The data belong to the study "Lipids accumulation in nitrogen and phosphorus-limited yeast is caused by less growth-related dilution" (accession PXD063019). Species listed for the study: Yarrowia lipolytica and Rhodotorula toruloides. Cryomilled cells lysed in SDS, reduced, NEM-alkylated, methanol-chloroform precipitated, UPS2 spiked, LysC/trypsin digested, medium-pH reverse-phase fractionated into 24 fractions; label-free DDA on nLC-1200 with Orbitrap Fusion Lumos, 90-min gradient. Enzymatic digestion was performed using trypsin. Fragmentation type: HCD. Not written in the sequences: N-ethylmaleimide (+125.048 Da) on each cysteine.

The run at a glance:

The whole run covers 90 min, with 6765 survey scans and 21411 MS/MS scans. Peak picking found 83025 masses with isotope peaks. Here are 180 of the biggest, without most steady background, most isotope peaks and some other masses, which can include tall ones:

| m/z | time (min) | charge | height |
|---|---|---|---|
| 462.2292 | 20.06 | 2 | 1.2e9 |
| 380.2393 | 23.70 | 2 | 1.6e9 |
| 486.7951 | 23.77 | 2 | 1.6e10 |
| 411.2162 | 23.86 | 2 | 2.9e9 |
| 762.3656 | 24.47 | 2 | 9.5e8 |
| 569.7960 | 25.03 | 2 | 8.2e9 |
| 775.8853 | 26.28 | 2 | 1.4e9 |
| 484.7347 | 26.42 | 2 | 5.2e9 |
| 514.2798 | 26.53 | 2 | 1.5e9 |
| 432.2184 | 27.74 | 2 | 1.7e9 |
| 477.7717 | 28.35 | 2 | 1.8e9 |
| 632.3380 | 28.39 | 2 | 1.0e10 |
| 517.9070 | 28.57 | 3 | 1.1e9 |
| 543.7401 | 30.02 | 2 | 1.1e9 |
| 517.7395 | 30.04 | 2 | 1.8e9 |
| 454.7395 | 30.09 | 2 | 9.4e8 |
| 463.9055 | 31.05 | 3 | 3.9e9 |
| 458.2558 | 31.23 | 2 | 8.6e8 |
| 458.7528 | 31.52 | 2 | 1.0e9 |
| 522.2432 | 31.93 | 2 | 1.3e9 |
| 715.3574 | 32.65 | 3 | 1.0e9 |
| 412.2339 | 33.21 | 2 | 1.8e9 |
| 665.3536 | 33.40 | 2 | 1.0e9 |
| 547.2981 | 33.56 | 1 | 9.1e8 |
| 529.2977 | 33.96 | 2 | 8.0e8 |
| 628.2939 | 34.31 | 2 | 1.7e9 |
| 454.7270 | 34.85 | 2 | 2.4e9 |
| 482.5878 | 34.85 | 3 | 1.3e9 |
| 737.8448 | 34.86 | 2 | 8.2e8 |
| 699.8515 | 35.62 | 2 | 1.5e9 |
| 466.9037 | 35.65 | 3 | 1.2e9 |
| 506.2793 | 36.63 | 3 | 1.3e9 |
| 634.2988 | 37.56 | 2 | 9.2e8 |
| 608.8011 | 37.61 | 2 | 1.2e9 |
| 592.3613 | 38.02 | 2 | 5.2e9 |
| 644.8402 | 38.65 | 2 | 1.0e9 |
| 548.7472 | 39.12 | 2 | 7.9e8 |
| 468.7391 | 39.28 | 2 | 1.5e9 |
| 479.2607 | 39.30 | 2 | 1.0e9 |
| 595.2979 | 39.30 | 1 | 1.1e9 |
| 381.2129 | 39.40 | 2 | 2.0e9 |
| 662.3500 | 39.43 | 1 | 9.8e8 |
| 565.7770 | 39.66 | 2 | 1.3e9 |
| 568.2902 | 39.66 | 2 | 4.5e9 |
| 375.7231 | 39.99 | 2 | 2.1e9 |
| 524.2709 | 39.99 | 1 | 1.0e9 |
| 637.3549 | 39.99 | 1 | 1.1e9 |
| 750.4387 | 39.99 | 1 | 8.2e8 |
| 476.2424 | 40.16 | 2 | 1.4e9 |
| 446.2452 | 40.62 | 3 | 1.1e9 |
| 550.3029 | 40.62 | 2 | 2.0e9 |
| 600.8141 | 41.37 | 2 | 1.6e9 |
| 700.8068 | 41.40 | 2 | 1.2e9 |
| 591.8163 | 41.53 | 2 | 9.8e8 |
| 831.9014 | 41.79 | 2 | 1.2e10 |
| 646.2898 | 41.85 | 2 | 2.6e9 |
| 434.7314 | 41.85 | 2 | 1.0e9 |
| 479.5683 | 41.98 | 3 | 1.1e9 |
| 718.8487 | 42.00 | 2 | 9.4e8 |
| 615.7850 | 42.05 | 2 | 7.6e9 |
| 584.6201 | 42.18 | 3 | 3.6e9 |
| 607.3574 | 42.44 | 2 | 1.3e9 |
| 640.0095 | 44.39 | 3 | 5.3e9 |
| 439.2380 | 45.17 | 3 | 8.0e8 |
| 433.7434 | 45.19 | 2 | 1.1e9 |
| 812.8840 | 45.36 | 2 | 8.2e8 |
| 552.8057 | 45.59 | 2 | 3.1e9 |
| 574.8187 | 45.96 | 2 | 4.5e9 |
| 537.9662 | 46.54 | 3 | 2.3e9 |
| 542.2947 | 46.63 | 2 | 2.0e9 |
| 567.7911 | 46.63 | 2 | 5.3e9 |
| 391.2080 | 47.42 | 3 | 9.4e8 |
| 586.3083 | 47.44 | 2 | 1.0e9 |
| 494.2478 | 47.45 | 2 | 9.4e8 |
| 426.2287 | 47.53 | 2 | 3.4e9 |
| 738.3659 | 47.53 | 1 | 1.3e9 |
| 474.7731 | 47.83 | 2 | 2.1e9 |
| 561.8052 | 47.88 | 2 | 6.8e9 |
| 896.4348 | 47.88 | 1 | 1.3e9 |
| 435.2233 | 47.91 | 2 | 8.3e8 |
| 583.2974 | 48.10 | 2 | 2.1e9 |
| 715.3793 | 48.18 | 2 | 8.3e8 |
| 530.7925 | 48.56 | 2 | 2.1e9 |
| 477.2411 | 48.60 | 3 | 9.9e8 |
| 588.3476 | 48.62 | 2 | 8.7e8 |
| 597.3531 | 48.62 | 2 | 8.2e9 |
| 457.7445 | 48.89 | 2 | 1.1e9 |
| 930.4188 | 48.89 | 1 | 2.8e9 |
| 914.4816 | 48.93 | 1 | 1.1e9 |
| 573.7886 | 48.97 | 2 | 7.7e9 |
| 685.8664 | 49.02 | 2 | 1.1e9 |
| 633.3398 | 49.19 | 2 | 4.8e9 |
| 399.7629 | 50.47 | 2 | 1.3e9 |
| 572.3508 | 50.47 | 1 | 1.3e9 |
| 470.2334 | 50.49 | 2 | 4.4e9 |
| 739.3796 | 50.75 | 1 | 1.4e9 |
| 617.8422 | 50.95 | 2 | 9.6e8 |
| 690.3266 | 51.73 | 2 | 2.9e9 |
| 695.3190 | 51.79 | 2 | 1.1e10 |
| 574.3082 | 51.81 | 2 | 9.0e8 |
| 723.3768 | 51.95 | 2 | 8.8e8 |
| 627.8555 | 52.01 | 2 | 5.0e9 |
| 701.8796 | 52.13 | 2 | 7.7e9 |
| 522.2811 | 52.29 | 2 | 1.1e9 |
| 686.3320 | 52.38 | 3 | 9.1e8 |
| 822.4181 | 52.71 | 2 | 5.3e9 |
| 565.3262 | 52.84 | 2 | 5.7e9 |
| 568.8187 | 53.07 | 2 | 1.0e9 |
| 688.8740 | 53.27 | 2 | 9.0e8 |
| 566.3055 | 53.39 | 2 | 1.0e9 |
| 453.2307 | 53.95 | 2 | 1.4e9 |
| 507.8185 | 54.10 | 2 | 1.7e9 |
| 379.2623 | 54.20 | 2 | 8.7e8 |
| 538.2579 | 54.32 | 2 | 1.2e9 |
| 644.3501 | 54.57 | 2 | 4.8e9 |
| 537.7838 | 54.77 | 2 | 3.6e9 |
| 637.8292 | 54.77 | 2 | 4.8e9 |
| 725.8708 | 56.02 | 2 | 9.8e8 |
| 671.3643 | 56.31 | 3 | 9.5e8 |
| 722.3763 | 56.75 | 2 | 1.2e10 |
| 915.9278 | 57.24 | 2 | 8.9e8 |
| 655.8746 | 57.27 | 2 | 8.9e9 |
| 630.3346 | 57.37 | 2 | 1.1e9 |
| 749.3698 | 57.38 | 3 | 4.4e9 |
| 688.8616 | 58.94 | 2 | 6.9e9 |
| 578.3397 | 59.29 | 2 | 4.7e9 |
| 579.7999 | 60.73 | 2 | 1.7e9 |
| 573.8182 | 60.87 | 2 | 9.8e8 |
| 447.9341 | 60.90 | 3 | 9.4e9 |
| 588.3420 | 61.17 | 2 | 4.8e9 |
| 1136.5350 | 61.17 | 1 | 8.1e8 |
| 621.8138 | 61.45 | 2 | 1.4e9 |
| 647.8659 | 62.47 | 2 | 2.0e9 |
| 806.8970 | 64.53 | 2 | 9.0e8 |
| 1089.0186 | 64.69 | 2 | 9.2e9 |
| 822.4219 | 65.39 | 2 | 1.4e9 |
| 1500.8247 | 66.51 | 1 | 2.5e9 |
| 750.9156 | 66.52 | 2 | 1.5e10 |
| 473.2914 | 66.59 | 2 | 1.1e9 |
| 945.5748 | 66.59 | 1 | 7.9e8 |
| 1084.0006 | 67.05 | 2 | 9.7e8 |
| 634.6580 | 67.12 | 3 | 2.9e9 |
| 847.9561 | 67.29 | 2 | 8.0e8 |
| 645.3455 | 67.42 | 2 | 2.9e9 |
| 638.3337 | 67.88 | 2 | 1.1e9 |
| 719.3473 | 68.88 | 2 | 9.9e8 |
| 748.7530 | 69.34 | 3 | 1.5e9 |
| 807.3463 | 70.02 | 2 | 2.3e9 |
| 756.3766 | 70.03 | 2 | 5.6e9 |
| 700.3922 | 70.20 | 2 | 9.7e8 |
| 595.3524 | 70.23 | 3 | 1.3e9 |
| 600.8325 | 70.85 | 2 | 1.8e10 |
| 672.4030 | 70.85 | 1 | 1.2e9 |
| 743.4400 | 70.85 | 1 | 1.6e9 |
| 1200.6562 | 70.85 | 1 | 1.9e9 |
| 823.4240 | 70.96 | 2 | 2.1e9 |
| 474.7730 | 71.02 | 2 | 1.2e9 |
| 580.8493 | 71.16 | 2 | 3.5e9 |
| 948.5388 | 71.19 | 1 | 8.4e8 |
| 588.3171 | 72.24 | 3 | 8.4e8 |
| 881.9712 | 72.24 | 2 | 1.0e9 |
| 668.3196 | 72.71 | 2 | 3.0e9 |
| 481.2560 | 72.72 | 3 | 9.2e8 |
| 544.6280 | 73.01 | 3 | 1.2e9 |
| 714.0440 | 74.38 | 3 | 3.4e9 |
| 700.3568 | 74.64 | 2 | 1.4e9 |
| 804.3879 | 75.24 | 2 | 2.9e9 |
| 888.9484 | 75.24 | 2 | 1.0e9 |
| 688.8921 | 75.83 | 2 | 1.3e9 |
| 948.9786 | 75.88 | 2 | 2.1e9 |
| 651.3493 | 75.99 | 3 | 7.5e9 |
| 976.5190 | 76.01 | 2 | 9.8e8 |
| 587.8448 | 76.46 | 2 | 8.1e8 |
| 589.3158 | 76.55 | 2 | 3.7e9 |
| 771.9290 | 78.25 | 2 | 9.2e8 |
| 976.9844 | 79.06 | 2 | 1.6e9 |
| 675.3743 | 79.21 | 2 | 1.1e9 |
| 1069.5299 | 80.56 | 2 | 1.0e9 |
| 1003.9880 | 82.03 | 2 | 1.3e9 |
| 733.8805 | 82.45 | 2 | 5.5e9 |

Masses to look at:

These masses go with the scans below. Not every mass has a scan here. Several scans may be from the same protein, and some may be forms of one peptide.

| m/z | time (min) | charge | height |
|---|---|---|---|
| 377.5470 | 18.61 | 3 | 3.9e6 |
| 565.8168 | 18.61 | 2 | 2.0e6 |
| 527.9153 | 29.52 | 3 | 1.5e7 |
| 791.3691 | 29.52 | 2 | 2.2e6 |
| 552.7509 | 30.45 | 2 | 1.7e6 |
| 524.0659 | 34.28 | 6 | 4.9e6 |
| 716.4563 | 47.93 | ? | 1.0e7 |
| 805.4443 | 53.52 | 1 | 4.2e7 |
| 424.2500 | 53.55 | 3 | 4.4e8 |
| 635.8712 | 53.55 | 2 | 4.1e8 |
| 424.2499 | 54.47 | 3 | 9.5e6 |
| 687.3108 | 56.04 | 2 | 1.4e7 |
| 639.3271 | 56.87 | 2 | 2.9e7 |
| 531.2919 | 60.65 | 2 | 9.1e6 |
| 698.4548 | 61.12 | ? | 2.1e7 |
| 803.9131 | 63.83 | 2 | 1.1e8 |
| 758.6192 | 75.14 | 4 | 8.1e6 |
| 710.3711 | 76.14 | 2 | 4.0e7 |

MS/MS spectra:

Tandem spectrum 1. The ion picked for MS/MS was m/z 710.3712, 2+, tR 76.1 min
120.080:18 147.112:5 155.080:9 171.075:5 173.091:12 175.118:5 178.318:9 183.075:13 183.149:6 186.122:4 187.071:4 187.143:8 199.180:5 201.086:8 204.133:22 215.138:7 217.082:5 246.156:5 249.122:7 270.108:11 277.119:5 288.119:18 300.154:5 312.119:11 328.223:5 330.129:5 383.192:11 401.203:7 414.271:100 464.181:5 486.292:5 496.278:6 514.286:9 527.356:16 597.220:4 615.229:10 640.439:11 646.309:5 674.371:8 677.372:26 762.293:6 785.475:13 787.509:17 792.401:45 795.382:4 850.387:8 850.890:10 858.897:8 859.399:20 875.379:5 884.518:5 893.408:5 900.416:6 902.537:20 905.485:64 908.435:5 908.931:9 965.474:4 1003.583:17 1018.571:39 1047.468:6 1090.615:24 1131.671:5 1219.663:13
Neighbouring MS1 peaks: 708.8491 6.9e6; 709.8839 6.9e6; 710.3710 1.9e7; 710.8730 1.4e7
Peak assignments:
147.11,y(1) +K
204.13,y(2) +G
414.27,y(4) +PI
527.36,y(5) +L
640.44,y(6) +L
787.51,y(7) +F
902.54,y(8) +D
1003.58,y(9) +T
1090.62,y(10) +S
1219.66,y(11) +Q[+0.9840]
201.09,b(2) +EA
330.13,b(3) +Q[+0.9840]
186.12,y(2)-H2O
884.52,y(8)-H2O
183.08,b(2)-H2O
312.12,b(3)-H2O
615.23,b(6)-H2O
762.29,b(7)-H2O
875.38,b(8)-H2O
173.09,a(2)
217.08,int(Q[+0.9840]S)
270.11,int(AQ[+0.9840]S-H2O)
288.12,int(AQ[+0.9840]S)
120.08,Imm-F
Match: EAQ[+0.9840]STDFLLPIGK (confident, 99%)
From: Pyruvate dehydrogenase E1 component subunit beta (RHTO0S_02e11936g, A0A061AJ92)

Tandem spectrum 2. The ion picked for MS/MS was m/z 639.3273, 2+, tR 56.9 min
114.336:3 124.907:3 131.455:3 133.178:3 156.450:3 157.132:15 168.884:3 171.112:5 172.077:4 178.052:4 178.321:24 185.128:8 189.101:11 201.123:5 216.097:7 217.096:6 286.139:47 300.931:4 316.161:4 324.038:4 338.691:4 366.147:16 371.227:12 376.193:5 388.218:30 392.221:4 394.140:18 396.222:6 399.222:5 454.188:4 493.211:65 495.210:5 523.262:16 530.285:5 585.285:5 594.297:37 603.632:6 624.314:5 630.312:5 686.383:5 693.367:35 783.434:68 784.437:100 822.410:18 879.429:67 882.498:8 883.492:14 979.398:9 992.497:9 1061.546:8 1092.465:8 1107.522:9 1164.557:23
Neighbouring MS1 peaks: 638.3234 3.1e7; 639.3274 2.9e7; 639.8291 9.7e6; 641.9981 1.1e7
Peak assignments:
376.19,y(3) +NSR
523.26,y(4) +F
594.30,y(5) +A
693.37,y(6) +V
822.41,y(7) +E
879.43,y(8) +G
1164.56,y(11) +GDL
171.11,b(2) +IG
286.14,b(3) +D
399.22,b(4) +L
585.29,b(6) +GE
371.23,a(4)
Match: IGDLGEVAFNSR (confident, 99%)
From: DNA ligase (FGENESH: predicted gene_15.148, A0A0K3CUP6)

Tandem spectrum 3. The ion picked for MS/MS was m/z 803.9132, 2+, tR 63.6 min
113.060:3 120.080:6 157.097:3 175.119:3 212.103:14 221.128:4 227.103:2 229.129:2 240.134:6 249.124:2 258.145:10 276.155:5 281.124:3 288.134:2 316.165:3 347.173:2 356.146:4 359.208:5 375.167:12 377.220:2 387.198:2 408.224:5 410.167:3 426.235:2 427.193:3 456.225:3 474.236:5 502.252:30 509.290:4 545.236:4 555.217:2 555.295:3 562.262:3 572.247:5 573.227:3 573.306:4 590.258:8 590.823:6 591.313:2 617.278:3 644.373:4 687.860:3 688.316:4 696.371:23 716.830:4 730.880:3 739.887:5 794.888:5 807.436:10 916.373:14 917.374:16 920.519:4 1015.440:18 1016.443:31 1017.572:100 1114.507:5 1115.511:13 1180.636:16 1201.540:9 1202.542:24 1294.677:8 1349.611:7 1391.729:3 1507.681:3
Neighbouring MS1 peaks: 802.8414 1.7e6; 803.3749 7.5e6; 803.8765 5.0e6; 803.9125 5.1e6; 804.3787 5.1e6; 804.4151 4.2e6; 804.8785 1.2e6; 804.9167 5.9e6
Peak assignments:
175.12,y(1) +R
644.37,y(5)
807.44,y(6) +Y
920.52,y(7) +I
1017.57,y(8) +P
509.29,y(8)++
1180.64,y(9) +Y
590.82,y(9)++
1294.68,y(10) +N
1391.73,y(11) +P
696.37,y(11)++
739.89,y(12)++ +S
427.19,b(5)
590.26,b(6) +Y
687.86,y(11)-NH3++
730.88,y(12)-H2O++
410.17,b(5)-NH3
572.25,b(6)-H2O
573.23,b(6)-NH3
1202.54,b(11)-H2O
562.26,a(6)
212.10,int(PN)
375.17,int(PNY)
Match: AGSPNYPIYQEVLR (confident, 99%)
From: Small ribosomal subunit protein mS29 (AAT19DRAFT_16410, A0A2T0A3E7)
Probable second peptide in the scan: VGTFSVVCADPEEK [z=2] - b(2) 157.10, b(3) 258.15, y(2) 276.16, y(4) 502.25, b(6) 591.31, y(5) 617.28, y(6) 688.32, y(7) 916.37, y(8) 1015.44, y(9) 1114.51, y(10) 1201.54

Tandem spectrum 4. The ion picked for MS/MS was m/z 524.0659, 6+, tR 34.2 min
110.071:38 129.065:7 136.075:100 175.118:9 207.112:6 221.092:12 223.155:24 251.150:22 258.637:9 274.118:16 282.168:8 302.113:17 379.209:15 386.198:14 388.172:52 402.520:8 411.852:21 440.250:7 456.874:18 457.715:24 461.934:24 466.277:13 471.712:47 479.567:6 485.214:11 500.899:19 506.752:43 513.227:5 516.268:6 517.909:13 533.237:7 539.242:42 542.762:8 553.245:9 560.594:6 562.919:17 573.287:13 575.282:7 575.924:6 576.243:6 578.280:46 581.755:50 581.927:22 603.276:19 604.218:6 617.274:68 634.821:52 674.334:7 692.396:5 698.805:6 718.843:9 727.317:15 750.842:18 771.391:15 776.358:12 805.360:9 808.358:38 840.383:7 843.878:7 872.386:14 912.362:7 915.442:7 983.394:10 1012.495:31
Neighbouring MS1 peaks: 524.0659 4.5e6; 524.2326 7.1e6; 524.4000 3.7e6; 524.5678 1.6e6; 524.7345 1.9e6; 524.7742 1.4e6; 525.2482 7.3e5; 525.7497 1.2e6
Peak assignments:
175.12,y(1) +R
379.21,y(3) +FG
516.27,y(4) +H
258.64,y(4)++
573.29,y(5) +G
674.33,y(6) +T
771.39,y(7) +P
386.20,y(7)++
915.44,y(9) +GS
1012.50,y(10) +P
506.75,y(10)++
575.28,y(11)++ +H
750.84,y(14)++ +GM[+15.9949]F
500.90,y(14)+++
808.36,y(15)++ +D
539.24,y(15)+++
843.88,y(16)++ +A
562.92,y(16)+++
872.39,y(17)++ +G
581.93,y(17)+++
251.15,b(2) +HI
805.36,b(8)
471.71,b(9)++ +H
553.25,b(10)++ +Y
581.76,b(11)++ +G
388.17,b(11)+++
617.27,b(12)++ +A
411.85,b(12)+++
698.81,b(13)++ +Y
727.32,b(14)++ +G
485.21,b(14)+++
718.84,y(14)-CH4SO++
776.36,y(15)-CH4SO++
840.38,y(17)-CH4SO++
223.16,a(2)
129.07,int(GA)
221.09,int(YG)
110.07,Imm-H
136.08,Imm-Y
Match: HISESGHGHYGAYGADGM[+15.9949]FHPGSPTGHFGR (confident, 99%)
From: BY PROTMAP: gi|647396724|emb|CDR39189.1| RHTO0S04e02630g1_1 [Rhodosporidium toruloides] (FGENESH: predicted gene_9.251, A0A0K3CH50)

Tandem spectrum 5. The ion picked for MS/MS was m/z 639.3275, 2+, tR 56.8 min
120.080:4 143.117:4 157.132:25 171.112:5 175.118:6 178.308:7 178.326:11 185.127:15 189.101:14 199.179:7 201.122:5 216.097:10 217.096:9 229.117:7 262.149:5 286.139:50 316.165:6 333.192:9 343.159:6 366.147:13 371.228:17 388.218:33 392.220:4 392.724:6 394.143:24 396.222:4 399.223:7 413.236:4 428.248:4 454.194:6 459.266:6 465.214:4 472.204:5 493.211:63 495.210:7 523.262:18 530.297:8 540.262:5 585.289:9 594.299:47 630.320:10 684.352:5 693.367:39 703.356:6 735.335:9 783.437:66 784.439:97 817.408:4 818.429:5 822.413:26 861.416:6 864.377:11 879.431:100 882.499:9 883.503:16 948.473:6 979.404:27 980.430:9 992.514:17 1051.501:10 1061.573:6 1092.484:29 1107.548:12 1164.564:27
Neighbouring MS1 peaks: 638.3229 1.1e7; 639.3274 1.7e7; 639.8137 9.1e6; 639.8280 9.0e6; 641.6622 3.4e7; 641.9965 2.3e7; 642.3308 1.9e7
The same precursor as scan 2 and at about the same time. Recurring here: scan 2's b(4), b(6), y(4), y(5), y(6), y(7), y(8) and y(11).
Peak assignments:
175.12,y(1) +R
262.15,y(2) +S
523.26,y(4) +FN
594.30,y(5) +A
693.37,y(6) +V
822.41,y(7) +E
879.43,y(8) +G
992.51,y(9) +L
1107.55,y(10) +D
1164.56,y(11) +G
171.11,b(2) +IG
286.14,b(3) +D
399.22,b(4) +L
585.29,b(6) +GE
684.35,b(7) +V
861.42,y(8)-H2O
143.12,a(2)
371.23,a(4)
630.32,precursor-H2O++
343.16,int(GDLG)
120.08,Imm-F
Match: IGDLGEVAFNSR (confident, 99%)
From: DNA ligase (FGENESH: predicted gene_15.148, A0A0K3CUP6)

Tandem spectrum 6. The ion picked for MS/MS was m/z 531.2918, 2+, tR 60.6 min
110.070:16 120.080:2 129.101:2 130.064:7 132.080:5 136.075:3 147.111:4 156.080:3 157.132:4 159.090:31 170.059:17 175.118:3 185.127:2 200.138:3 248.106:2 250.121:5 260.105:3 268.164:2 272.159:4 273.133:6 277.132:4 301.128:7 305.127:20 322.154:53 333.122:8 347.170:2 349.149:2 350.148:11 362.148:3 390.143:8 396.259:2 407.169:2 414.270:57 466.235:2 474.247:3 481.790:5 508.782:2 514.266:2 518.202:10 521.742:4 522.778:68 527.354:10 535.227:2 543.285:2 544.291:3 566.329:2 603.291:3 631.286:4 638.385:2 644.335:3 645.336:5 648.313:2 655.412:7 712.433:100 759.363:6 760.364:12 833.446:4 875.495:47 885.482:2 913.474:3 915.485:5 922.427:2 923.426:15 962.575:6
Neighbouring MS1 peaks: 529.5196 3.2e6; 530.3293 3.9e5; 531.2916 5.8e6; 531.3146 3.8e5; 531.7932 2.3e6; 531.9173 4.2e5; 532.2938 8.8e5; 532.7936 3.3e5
Peak assignments:
147.11,y(1) +K
414.27,y(4) +PGL
527.35,y(5) +I
655.41,y(6) +Q
712.43,y(7) +G
875.50,y(8) +Y
350.15,b(2) +WY
407.17,b(3) +G
535.23,b(4) +Q
648.31,b(5) +I
129.10,y(1)-H2O
396.26,y(4)-H2O
638.39,y(6)-NH3
518.20,b(4)-NH3
631.29,b(5)-NH3
322.15,a(2)
522.78,precursor-NH3++
268.16,int(IPG)
349.15,int(YGQ)
136.08,Imm-Y
159.09,Imm-W
Match: WYGQIPGLK (confident, 99%)
From: Pyruvate dehydrogenase E1 component subunit beta (RHTO0S_02e11936g, A0A061AJ92)

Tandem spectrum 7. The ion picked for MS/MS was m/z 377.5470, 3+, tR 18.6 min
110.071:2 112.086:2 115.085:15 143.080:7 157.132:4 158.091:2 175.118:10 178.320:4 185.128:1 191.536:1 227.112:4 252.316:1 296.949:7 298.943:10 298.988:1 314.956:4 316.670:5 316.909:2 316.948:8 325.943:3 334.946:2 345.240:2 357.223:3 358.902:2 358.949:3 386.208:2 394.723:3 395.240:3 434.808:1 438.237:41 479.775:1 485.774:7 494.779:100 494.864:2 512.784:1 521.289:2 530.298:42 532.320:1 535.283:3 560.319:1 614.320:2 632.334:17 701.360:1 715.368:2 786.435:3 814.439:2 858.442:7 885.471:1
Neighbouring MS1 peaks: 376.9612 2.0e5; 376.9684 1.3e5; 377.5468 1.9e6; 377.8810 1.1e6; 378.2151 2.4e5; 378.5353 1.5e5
Peak assignments:
175.12,y(1) +R
535.28,y(5)
632.33,y(6) +P
316.67,y(6)++
394.72,y(7)++ +R
438.24,y(8)++ +S
494.78,y(9)++ +L
530.30,y(10)++ +A
143.08,b(2) +AA
158.09,y(1)-NH3
614.32,y(6)-H2O
386.21,y(7)-NH3++
858.44,y(8)-NH3
485.77,y(9)-H2O++
521.29,y(10)-H2O++
115.09,a(2)
157.13,int(AL-CO)
185.13,int(AL)
357.22,int(LSR)
112.09,Imm-R-NH3
Match: AALSRPSSSVR (confident, 99%)
From: Pyruvate dehydrogenase E1 component subunit beta (RHTO0S_02e11936g, A0A061AJ92)

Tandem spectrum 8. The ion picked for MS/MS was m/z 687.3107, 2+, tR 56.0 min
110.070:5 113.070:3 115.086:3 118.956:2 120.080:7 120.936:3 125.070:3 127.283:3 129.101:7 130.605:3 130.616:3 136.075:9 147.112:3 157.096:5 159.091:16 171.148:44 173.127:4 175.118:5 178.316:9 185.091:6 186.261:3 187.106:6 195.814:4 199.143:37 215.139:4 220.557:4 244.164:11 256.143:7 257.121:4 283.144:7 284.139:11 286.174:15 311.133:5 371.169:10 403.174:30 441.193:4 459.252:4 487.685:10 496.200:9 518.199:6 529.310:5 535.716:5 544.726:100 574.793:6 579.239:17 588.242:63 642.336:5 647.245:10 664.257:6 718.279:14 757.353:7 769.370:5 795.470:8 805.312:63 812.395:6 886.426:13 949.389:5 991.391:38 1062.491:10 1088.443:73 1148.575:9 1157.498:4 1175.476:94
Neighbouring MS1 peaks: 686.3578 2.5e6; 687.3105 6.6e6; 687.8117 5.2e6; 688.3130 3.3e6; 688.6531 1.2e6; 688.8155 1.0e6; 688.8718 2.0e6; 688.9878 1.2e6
Peak assignments:
175.12,y(1) +R
403.17,y(2) +C
518.20,y(3) +D
647.25,y(4) +E
718.28,y(5) +A
805.31,y(6) +S
991.39,y(7) +W
496.20,y(7)++
1088.44,y(8) +P
544.73,y(8)++
1175.48,y(9) +S
588.24,y(9)++
199.14,b(2) +VV
286.17,b(3) +S
487.69,y(7)-NH3++
535.72,y(8)-H2O++
579.24,y(9)-H2O++
171.15,a(2)
157.10,int(SP-CO)
185.09,int(SP)
187.11,int(VS)
256.14,int(PW-CO)
284.14,int(PW)
371.17,int(SPW)
159.09,Imm-W
Match: VVSPWSAEDCR (confident, 99%)
From: Pyruvate dehydrogenase E1 component subunit beta (RHTO0S_02e11936g, A0A061AJ92)

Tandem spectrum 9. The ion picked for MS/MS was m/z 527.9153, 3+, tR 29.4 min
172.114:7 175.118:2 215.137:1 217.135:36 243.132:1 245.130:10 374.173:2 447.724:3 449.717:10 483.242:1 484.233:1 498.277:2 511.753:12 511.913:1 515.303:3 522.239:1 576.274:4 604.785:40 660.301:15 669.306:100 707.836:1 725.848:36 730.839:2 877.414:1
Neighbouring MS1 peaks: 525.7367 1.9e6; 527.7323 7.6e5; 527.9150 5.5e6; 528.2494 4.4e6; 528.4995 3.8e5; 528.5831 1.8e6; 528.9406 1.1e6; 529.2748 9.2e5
Peak assignments:
175.12,y(1) +R
515.30,y(4) +PSR
447.72,y(7)++ +SYE
483.24,y(8)++ +A
511.75,y(9)++ +G
576.27,y(10)++ +E
604.79,y(11)++ +G
669.31,y(12)++ +E
725.85,y(13)++ +L
484.23,y(13)+++
245.13,b(2) +ML
374.17,b(3) +E
498.28,y(4)-NH3
877.41,y(7)-NH3
660.30,y(12)-H2O++
217.14,a(2)
522.24,precursor-NH3+++
215.14,int(LE-CO)
243.13,int(LE)
Match: MLEGEGASYEPSRR (confident, 99%)
From: DNA ligase (FGENESH: predicted gene_15.148, A0A0K3CUP6)

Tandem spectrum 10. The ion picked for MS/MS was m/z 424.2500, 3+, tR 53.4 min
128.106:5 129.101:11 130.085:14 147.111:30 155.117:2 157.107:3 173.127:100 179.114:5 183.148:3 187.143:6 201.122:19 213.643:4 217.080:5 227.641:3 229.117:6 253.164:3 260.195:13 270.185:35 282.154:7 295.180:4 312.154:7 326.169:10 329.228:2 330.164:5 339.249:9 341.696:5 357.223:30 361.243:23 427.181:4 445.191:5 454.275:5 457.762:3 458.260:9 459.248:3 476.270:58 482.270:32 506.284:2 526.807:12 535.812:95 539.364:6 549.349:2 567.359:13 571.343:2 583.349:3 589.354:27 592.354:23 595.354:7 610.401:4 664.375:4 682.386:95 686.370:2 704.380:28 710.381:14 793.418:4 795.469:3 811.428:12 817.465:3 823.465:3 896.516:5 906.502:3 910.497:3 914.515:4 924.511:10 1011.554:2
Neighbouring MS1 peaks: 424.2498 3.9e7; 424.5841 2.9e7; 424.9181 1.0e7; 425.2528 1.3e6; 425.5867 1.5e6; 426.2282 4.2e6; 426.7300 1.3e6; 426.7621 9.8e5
Peak assignments:
147.11,y(1) +K
260.20,y(2) +I
361.24,y(3) +T
476.27,y(4) +D
589.35,y(5) +I
295.18,y(5)++
704.38,y(6) +D
817.47,y(7) +L
914.52,y(8) +P
457.76,y(8)++
535.81,y(9)++ +R
592.35,y(10)++ +I
201.12,b(2) +SI
357.22,b(3) +R
179.11,b(3)++
454.28,b(4) +P
227.64,b(4)++
567.36,b(5) +L
682.39,b(6) +D
341.70,b(6)++
795.47,b(7) +I
910.50,b(8) +D
129.10,y(1)-H2O
130.09,y(1)-NH3
458.26,y(4)-H2O
459.25,y(4)-NH3
571.34,y(5)-H2O
686.37,y(6)-H2O
526.81,y(9)-H2O++
583.35,y(10)-H2O++
549.35,b(5)-H2O
664.38,b(6)-H2O
173.13,a(2)
329.23,a(3)
539.36,a(5)
217.08,int(DT)
229.12,int(LD)
312.15,int(IDT-H2O)
326.17,int(PLD)
330.16,int(IDT)
445.19,int(DIDT)
482.27,int(RPLD)
Match: SIRPLDIDTIK (confident, 99%)
From: Pyruvate dehydrogenase E1 component subunit beta (RHTO0S_02e11936g, A0A061AJ92)

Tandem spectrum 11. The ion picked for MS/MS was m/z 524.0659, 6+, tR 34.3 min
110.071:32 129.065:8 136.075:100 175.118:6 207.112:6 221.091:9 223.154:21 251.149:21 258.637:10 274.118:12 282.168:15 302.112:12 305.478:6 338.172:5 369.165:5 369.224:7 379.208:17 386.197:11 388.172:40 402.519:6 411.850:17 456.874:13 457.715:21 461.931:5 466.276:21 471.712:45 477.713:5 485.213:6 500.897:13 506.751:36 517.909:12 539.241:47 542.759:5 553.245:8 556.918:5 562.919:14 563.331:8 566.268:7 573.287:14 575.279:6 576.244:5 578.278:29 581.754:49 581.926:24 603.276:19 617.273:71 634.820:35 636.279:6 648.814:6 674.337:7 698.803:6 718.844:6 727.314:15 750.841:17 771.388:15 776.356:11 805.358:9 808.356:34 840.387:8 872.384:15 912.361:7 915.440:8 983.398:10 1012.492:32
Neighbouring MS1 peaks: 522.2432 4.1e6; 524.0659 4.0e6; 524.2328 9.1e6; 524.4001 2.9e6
The same precursor as scan 4 and at about the same time. Recurring here: that scan's y(11)++, y(14)++, y(14)+++, y(15)++, y(15)+++, y(16)+++, y(17)++ and y(17)+++.
Peak assignments:
175.12,y(1) +R
379.21,y(3) +FG
258.64,y(4)++ +H
573.29,y(5) +G
674.34,y(6) +T
771.39,y(7) +P
386.20,y(7)++
915.44,y(9) +GS
1012.49,y(10) +P
506.75,y(10)++
338.17,y(10)+++
575.28,y(11)++ +H
648.81,y(12)++ +F
750.84,y(14)++ +GM[+15.9949]
500.90,y(14)+++
808.36,y(15)++ +D
539.24,y(15)+++
562.92,y(16)+++ +A
872.38,y(17)++ +G
581.93,y(17)+++
636.28,y(18)+++ +Y
251.15,b(2) +HI
805.36,b(8)
471.71,b(9)++ +H
553.25,b(10)++ +Y
369.17,b(10)+++
581.75,b(11)++ +G
388.17,b(11)+++
617.27,b(12)++ +A
411.85,b(12)+++
698.80,b(13)++ +Y
727.31,b(14)++ +G
485.21,b(14)+++
718.84,y(14)-CH4SO++
776.36,y(15)-CH4SO++
840.39,y(17)-CH4SO++
223.15,a(2)
129.07,int(GA)
221.09,int(YG)
110.07,Imm-H
136.08,Imm-Y
Match: HISESGHGHYGAYGADGM[+15.9949]FHPGSPTGHFGR (confident, 99%)
From: BY PROTMAP: gi|647396724|emb|CDR39189.1| RHTO0S04e02630g1_1 [Rhodosporidium toruloides] (FGENESH: predicted gene_9.251, A0A0K3CH50)

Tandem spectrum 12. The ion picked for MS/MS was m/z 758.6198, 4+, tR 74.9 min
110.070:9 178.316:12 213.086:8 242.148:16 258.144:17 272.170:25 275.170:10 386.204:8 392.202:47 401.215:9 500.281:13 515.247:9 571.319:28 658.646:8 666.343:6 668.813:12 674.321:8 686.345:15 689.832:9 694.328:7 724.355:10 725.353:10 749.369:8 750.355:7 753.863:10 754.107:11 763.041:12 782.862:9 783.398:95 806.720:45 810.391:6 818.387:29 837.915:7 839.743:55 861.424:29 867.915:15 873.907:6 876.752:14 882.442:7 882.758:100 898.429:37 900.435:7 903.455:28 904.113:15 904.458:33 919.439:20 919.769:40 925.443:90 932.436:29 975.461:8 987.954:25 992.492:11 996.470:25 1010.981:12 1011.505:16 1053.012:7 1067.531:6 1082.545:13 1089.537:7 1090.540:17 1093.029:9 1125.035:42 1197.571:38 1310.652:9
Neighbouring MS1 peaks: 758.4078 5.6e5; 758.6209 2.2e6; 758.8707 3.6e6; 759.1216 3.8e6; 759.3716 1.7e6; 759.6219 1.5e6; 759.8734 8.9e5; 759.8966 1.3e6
Peak assignments:
272.17,y(2) +PR
401.22,y(3) +E
500.28,y(4) +V
571.32,y(5) +A
686.35,y(6) +D
783.40,y(7) +P
392.20,y(7)++
898.43,y(8) +D
1011.51,y(9) +L
1082.55,y(10) +A
1197.57,y(11) +D
1310.65,y(12) +L
724.36,y(13)++ +H
837.92,y(15)++ +LN
992.49,y(18)++ +PPD
806.72,y(21)+++ +M[+15.9949]MR
839.74,y(22)+++ +V
882.76,y(23)+++ +E
925.44,y(24)+++ +Q
258.14,b(3) +SGL
386.20,b(4) +Q
515.25,b(5) +E
975.46,b(17)++
1010.98,b(18)++ +A
674.32,b(18)+++
1067.53,b(19)++ +L
1125.04,b(20)++ +D
750.36,b(20)+++
754.11,precursor-H2O++++
213.09,int(PD)
242.15,int(LQ)
110.07,Imm-H
Match: SGLQEVM[+15.9949]MRPPDLNHLDALDPDAVEPR (tentative, 55%) / SGLQEVMM[+15.9949]RPPDLNHLDALDPDAVEPR (tentative, 45%)
Localization is not certain.
From: Small ribosomal subunit protein mS29 (AAT19DRAFT_16410, A0A2T0A3E7)

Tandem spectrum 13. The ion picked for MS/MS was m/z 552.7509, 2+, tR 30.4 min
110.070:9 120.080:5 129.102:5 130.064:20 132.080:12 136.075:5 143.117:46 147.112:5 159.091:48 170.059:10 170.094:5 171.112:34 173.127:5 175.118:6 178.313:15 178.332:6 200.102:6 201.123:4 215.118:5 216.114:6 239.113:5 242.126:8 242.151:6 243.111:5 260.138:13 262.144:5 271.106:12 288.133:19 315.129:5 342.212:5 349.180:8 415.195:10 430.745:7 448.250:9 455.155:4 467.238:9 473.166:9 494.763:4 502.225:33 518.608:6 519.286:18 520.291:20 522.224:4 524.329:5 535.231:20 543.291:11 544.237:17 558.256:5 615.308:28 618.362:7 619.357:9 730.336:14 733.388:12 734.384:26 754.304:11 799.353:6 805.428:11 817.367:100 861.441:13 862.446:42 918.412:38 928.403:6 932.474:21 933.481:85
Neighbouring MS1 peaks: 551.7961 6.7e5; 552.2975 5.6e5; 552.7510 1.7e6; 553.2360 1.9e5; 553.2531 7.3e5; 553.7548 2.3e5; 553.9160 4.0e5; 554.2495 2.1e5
Peak assignments:
147.11,y(1) +K
415.20,y(3) +H[+15.9949]D
502.23,y(4) +S
615.31,y(5) +L
730.34,y(6) +D
817.37,y(7) +S
918.41,y(8) +T
288.13,b(2) +WT
129.10,y(1)-H2O
799.35,y(7)-H2O
260.14,a(2)
544.24,precursor-NH3++
110.07,Imm-H
159.09,Imm-W
Match: WTSDLSH[+15.9949]DK (leaning, 75%) / anything else (doubtful, 25%)
From: BY PROTMAP: gi|647396724|emb|CDR39189.1| RHTO0S04e02630g1_1 [Rhodosporidium toruloides] (FGENESH: predicted gene_9.251, A0A0K3CH50), if the peptide is right

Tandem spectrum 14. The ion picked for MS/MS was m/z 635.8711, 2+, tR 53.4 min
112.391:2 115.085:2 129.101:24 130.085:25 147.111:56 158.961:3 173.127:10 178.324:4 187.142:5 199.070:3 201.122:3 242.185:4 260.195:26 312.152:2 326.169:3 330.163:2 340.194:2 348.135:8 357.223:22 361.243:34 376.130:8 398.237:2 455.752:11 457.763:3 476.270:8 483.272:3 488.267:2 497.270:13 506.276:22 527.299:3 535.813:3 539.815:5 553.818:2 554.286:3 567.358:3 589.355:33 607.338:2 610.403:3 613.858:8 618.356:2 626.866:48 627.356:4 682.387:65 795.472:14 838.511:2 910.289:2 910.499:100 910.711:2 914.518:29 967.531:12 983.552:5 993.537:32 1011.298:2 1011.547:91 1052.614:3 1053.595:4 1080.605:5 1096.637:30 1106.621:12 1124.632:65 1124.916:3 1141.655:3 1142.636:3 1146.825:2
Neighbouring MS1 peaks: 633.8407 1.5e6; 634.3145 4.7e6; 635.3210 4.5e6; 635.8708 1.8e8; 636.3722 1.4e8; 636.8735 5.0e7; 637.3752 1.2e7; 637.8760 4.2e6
Same neutral mass as scan 10, at another charge and at about the same time. Shared peaks include that scan's y(1), y(2), y(3), y(4), y(5), y(8), y(8)++ and y(9)++.
Peak assignments:
147.11,y(1) +K
260.20,y(2) +I
361.24,y(3) +T
476.27,y(4) +D
589.36,y(5) +I
914.52,y(8) +PLD
457.76,y(8)++
535.81,y(9)++ +R
201.12,b(2) +SI
357.22,b(3) +R
567.36,b(5) +PL
682.39,b(6) +D
795.47,b(7) +I
398.24,b(7)++
910.50,b(8) +D
455.75,b(8)++
1011.55,b(9) +T
506.28,b(9)++
1124.63,b(10) +I
129.10,y(1)-H2O
130.09,y(1)-NH3
242.19,y(2)-H2O
1052.61,y(9)-H2O
1053.60,y(9)-NH3
527.30,y(9)-NH3++
340.19,b(3)-NH3
993.54,b(9)-H2O
497.27,b(9)-H2O++
1106.62,b(10)-H2O
553.82,b(10)-H2O++
173.13,a(2)
983.55,a(9)
1096.64,a(10)
626.87,precursor-H2O++
627.36,precursor-NH3++
326.17,int(PLD)
330.16,int(IDT)
Match: SIRPLDIDTIK (confident, 99%)
From: Pyruvate dehydrogenase E1 component subunit beta (RHTO0S_02e11936g, A0A061AJ92)

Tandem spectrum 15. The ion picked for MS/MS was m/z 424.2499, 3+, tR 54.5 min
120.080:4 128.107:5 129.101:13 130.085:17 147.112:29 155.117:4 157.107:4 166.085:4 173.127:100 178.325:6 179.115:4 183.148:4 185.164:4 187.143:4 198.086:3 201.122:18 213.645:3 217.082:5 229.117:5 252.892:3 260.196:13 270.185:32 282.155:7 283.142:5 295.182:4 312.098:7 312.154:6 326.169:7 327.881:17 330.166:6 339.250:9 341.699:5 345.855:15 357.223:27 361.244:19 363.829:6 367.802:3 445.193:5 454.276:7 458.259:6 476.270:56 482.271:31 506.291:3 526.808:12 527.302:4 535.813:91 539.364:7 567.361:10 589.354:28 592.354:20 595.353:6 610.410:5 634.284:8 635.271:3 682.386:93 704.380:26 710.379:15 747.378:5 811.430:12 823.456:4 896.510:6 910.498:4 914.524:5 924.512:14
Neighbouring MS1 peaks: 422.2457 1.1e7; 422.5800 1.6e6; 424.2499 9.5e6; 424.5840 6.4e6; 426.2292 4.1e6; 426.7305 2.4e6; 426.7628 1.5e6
The same neutral mass as scan 14, at another charge. Recurring here: scan 14's b(8), y(1), y(2), y(3), y(4), y(5), y(8) and y(9)++.
Peak assignments:
147.11,y(1) +K
260.20,y(2) +I
361.24,y(3) +T
476.27,y(4) +D
589.35,y(5) +I
295.18,y(5)++
704.38,y(6) +D
914.52,y(8) +PL
535.81,y(9)++ +R
592.35,y(10)++ +I
201.12,b(2) +SI
357.22,b(3) +R
179.12,b(3)++
454.28,b(4) +P
567.36,b(5) +L
682.39,b(6) +D
341.70,b(6)++
910.50,b(8) +ID
129.10,y(1)-H2O
130.09,y(1)-NH3
458.26,y(4)-H2O
896.51,y(8)-H2O
526.81,y(9)-H2O++
527.30,y(9)-NH3++
173.13,a(2)
539.36,a(5)
217.08,int(DT)
229.12,int(LD)
312.15,int(IDT-H2O)
326.17,int(PLD)
330.17,int(IDT)
445.19,int(DIDT)
482.27,int(RPLD)
Match: SIRPLDIDTIK (confident, 99%)
From: Pyruvate dehydrogenase E1 component subunit beta (RHTO0S_02e11936g, A0A061AJ92)

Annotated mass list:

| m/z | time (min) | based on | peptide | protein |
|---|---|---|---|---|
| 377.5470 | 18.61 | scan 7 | AALSRPSSSVR | Pyruvate dehydrogenase E1 component subunit beta (A0A061AJ92) |
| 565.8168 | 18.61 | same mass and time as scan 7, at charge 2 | AALSRPSSSVR | Pyruvate dehydrogenase E1 component subunit beta (A0A061AJ92) |
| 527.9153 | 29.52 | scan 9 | MLEGEGASYEPSRR | DNA ligase (A0A0K3CUP6) |
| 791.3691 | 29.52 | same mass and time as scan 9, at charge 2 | MLEGEGASYEPSRR | DNA ligase (A0A0K3CUP6) |
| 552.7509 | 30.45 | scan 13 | WTSDLSH[+15.9949]DK (uncertain) | BY PROTMAP: gi|647396724|emb|CDR39189.1| RHTO0S04e02630g1_1 [Rhodosporidium toruloides] (A0A0K3CH50), if the peptide is right |
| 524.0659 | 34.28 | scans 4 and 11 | HISESGHGHYGAYGADGM[+15.9949]FHPGSPTGHFGR | BY PROTMAP: gi|647396724|emb|CDR39189.1| RHTO0S04e02630g1_1 [Rhodosporidium toruloides] (A0A0K3CH50) |
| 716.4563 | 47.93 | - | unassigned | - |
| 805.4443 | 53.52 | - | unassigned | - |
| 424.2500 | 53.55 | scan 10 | SIRPLDIDTIK | Pyruvate dehydrogenase E1 component subunit beta (A0A061AJ92) |
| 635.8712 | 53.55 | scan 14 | SIRPLDIDTIK | Pyruvate dehydrogenase E1 component subunit beta (A0A061AJ92) |
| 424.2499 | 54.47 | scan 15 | SIRPLDIDTIK | Pyruvate dehydrogenase E1 component subunit beta (A0A061AJ92) |
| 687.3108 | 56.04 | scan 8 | VVSPWSAEDCR | Pyruvate dehydrogenase E1 component subunit beta (A0A061AJ92) |
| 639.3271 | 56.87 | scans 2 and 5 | IGDLGEVAFNSR | DNA ligase (A0A0K3CUP6) |
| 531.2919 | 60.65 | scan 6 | WYGQIPGLK | Pyruvate dehydrogenase E1 component subunit beta (A0A061AJ92) |
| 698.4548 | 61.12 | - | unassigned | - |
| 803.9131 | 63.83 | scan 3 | AGSPNYPIYQEVLR | Small ribosomal subunit protein mS29 (A0A2T0A3E7) |
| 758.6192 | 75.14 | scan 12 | SGLQEVM[+15.9949]MRPPDLNHLDALDPDAVEPR (site uncertain) | Small ribosomal subunit protein mS29 (A0A2T0A3E7) |
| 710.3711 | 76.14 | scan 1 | EAQ[+0.9840]STDFLLPIGK | Pyruvate dehydrogenase E1 component subunit beta (A0A061AJ92) |

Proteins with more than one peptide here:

- Scans 1, 6, 7, 8, 10, 14 and 15: 5 peptides of Pyruvate dehydrogenase E1 component subunit beta (RHTO0S_02e11936g, A0A061AJ92). These scans cover residues 31-41, 208-227, 258-270 and 314-324 of its 404 residues.
- Scans 2, 5 and 9: 2 peptides of DNA ligase (FGENESH: predicted gene_15.148, A0A0K3CUP6). These scans cover residues 335-346 and 677-690 of its 872 residues.
- Scans 3 and 12: 2 peptides of Small ribosomal subunit protein mS29 (AAT19DRAFT_16410, A0A2T0A3E7). These scans cover residues 63-89 and 369-382 of its 445 residues.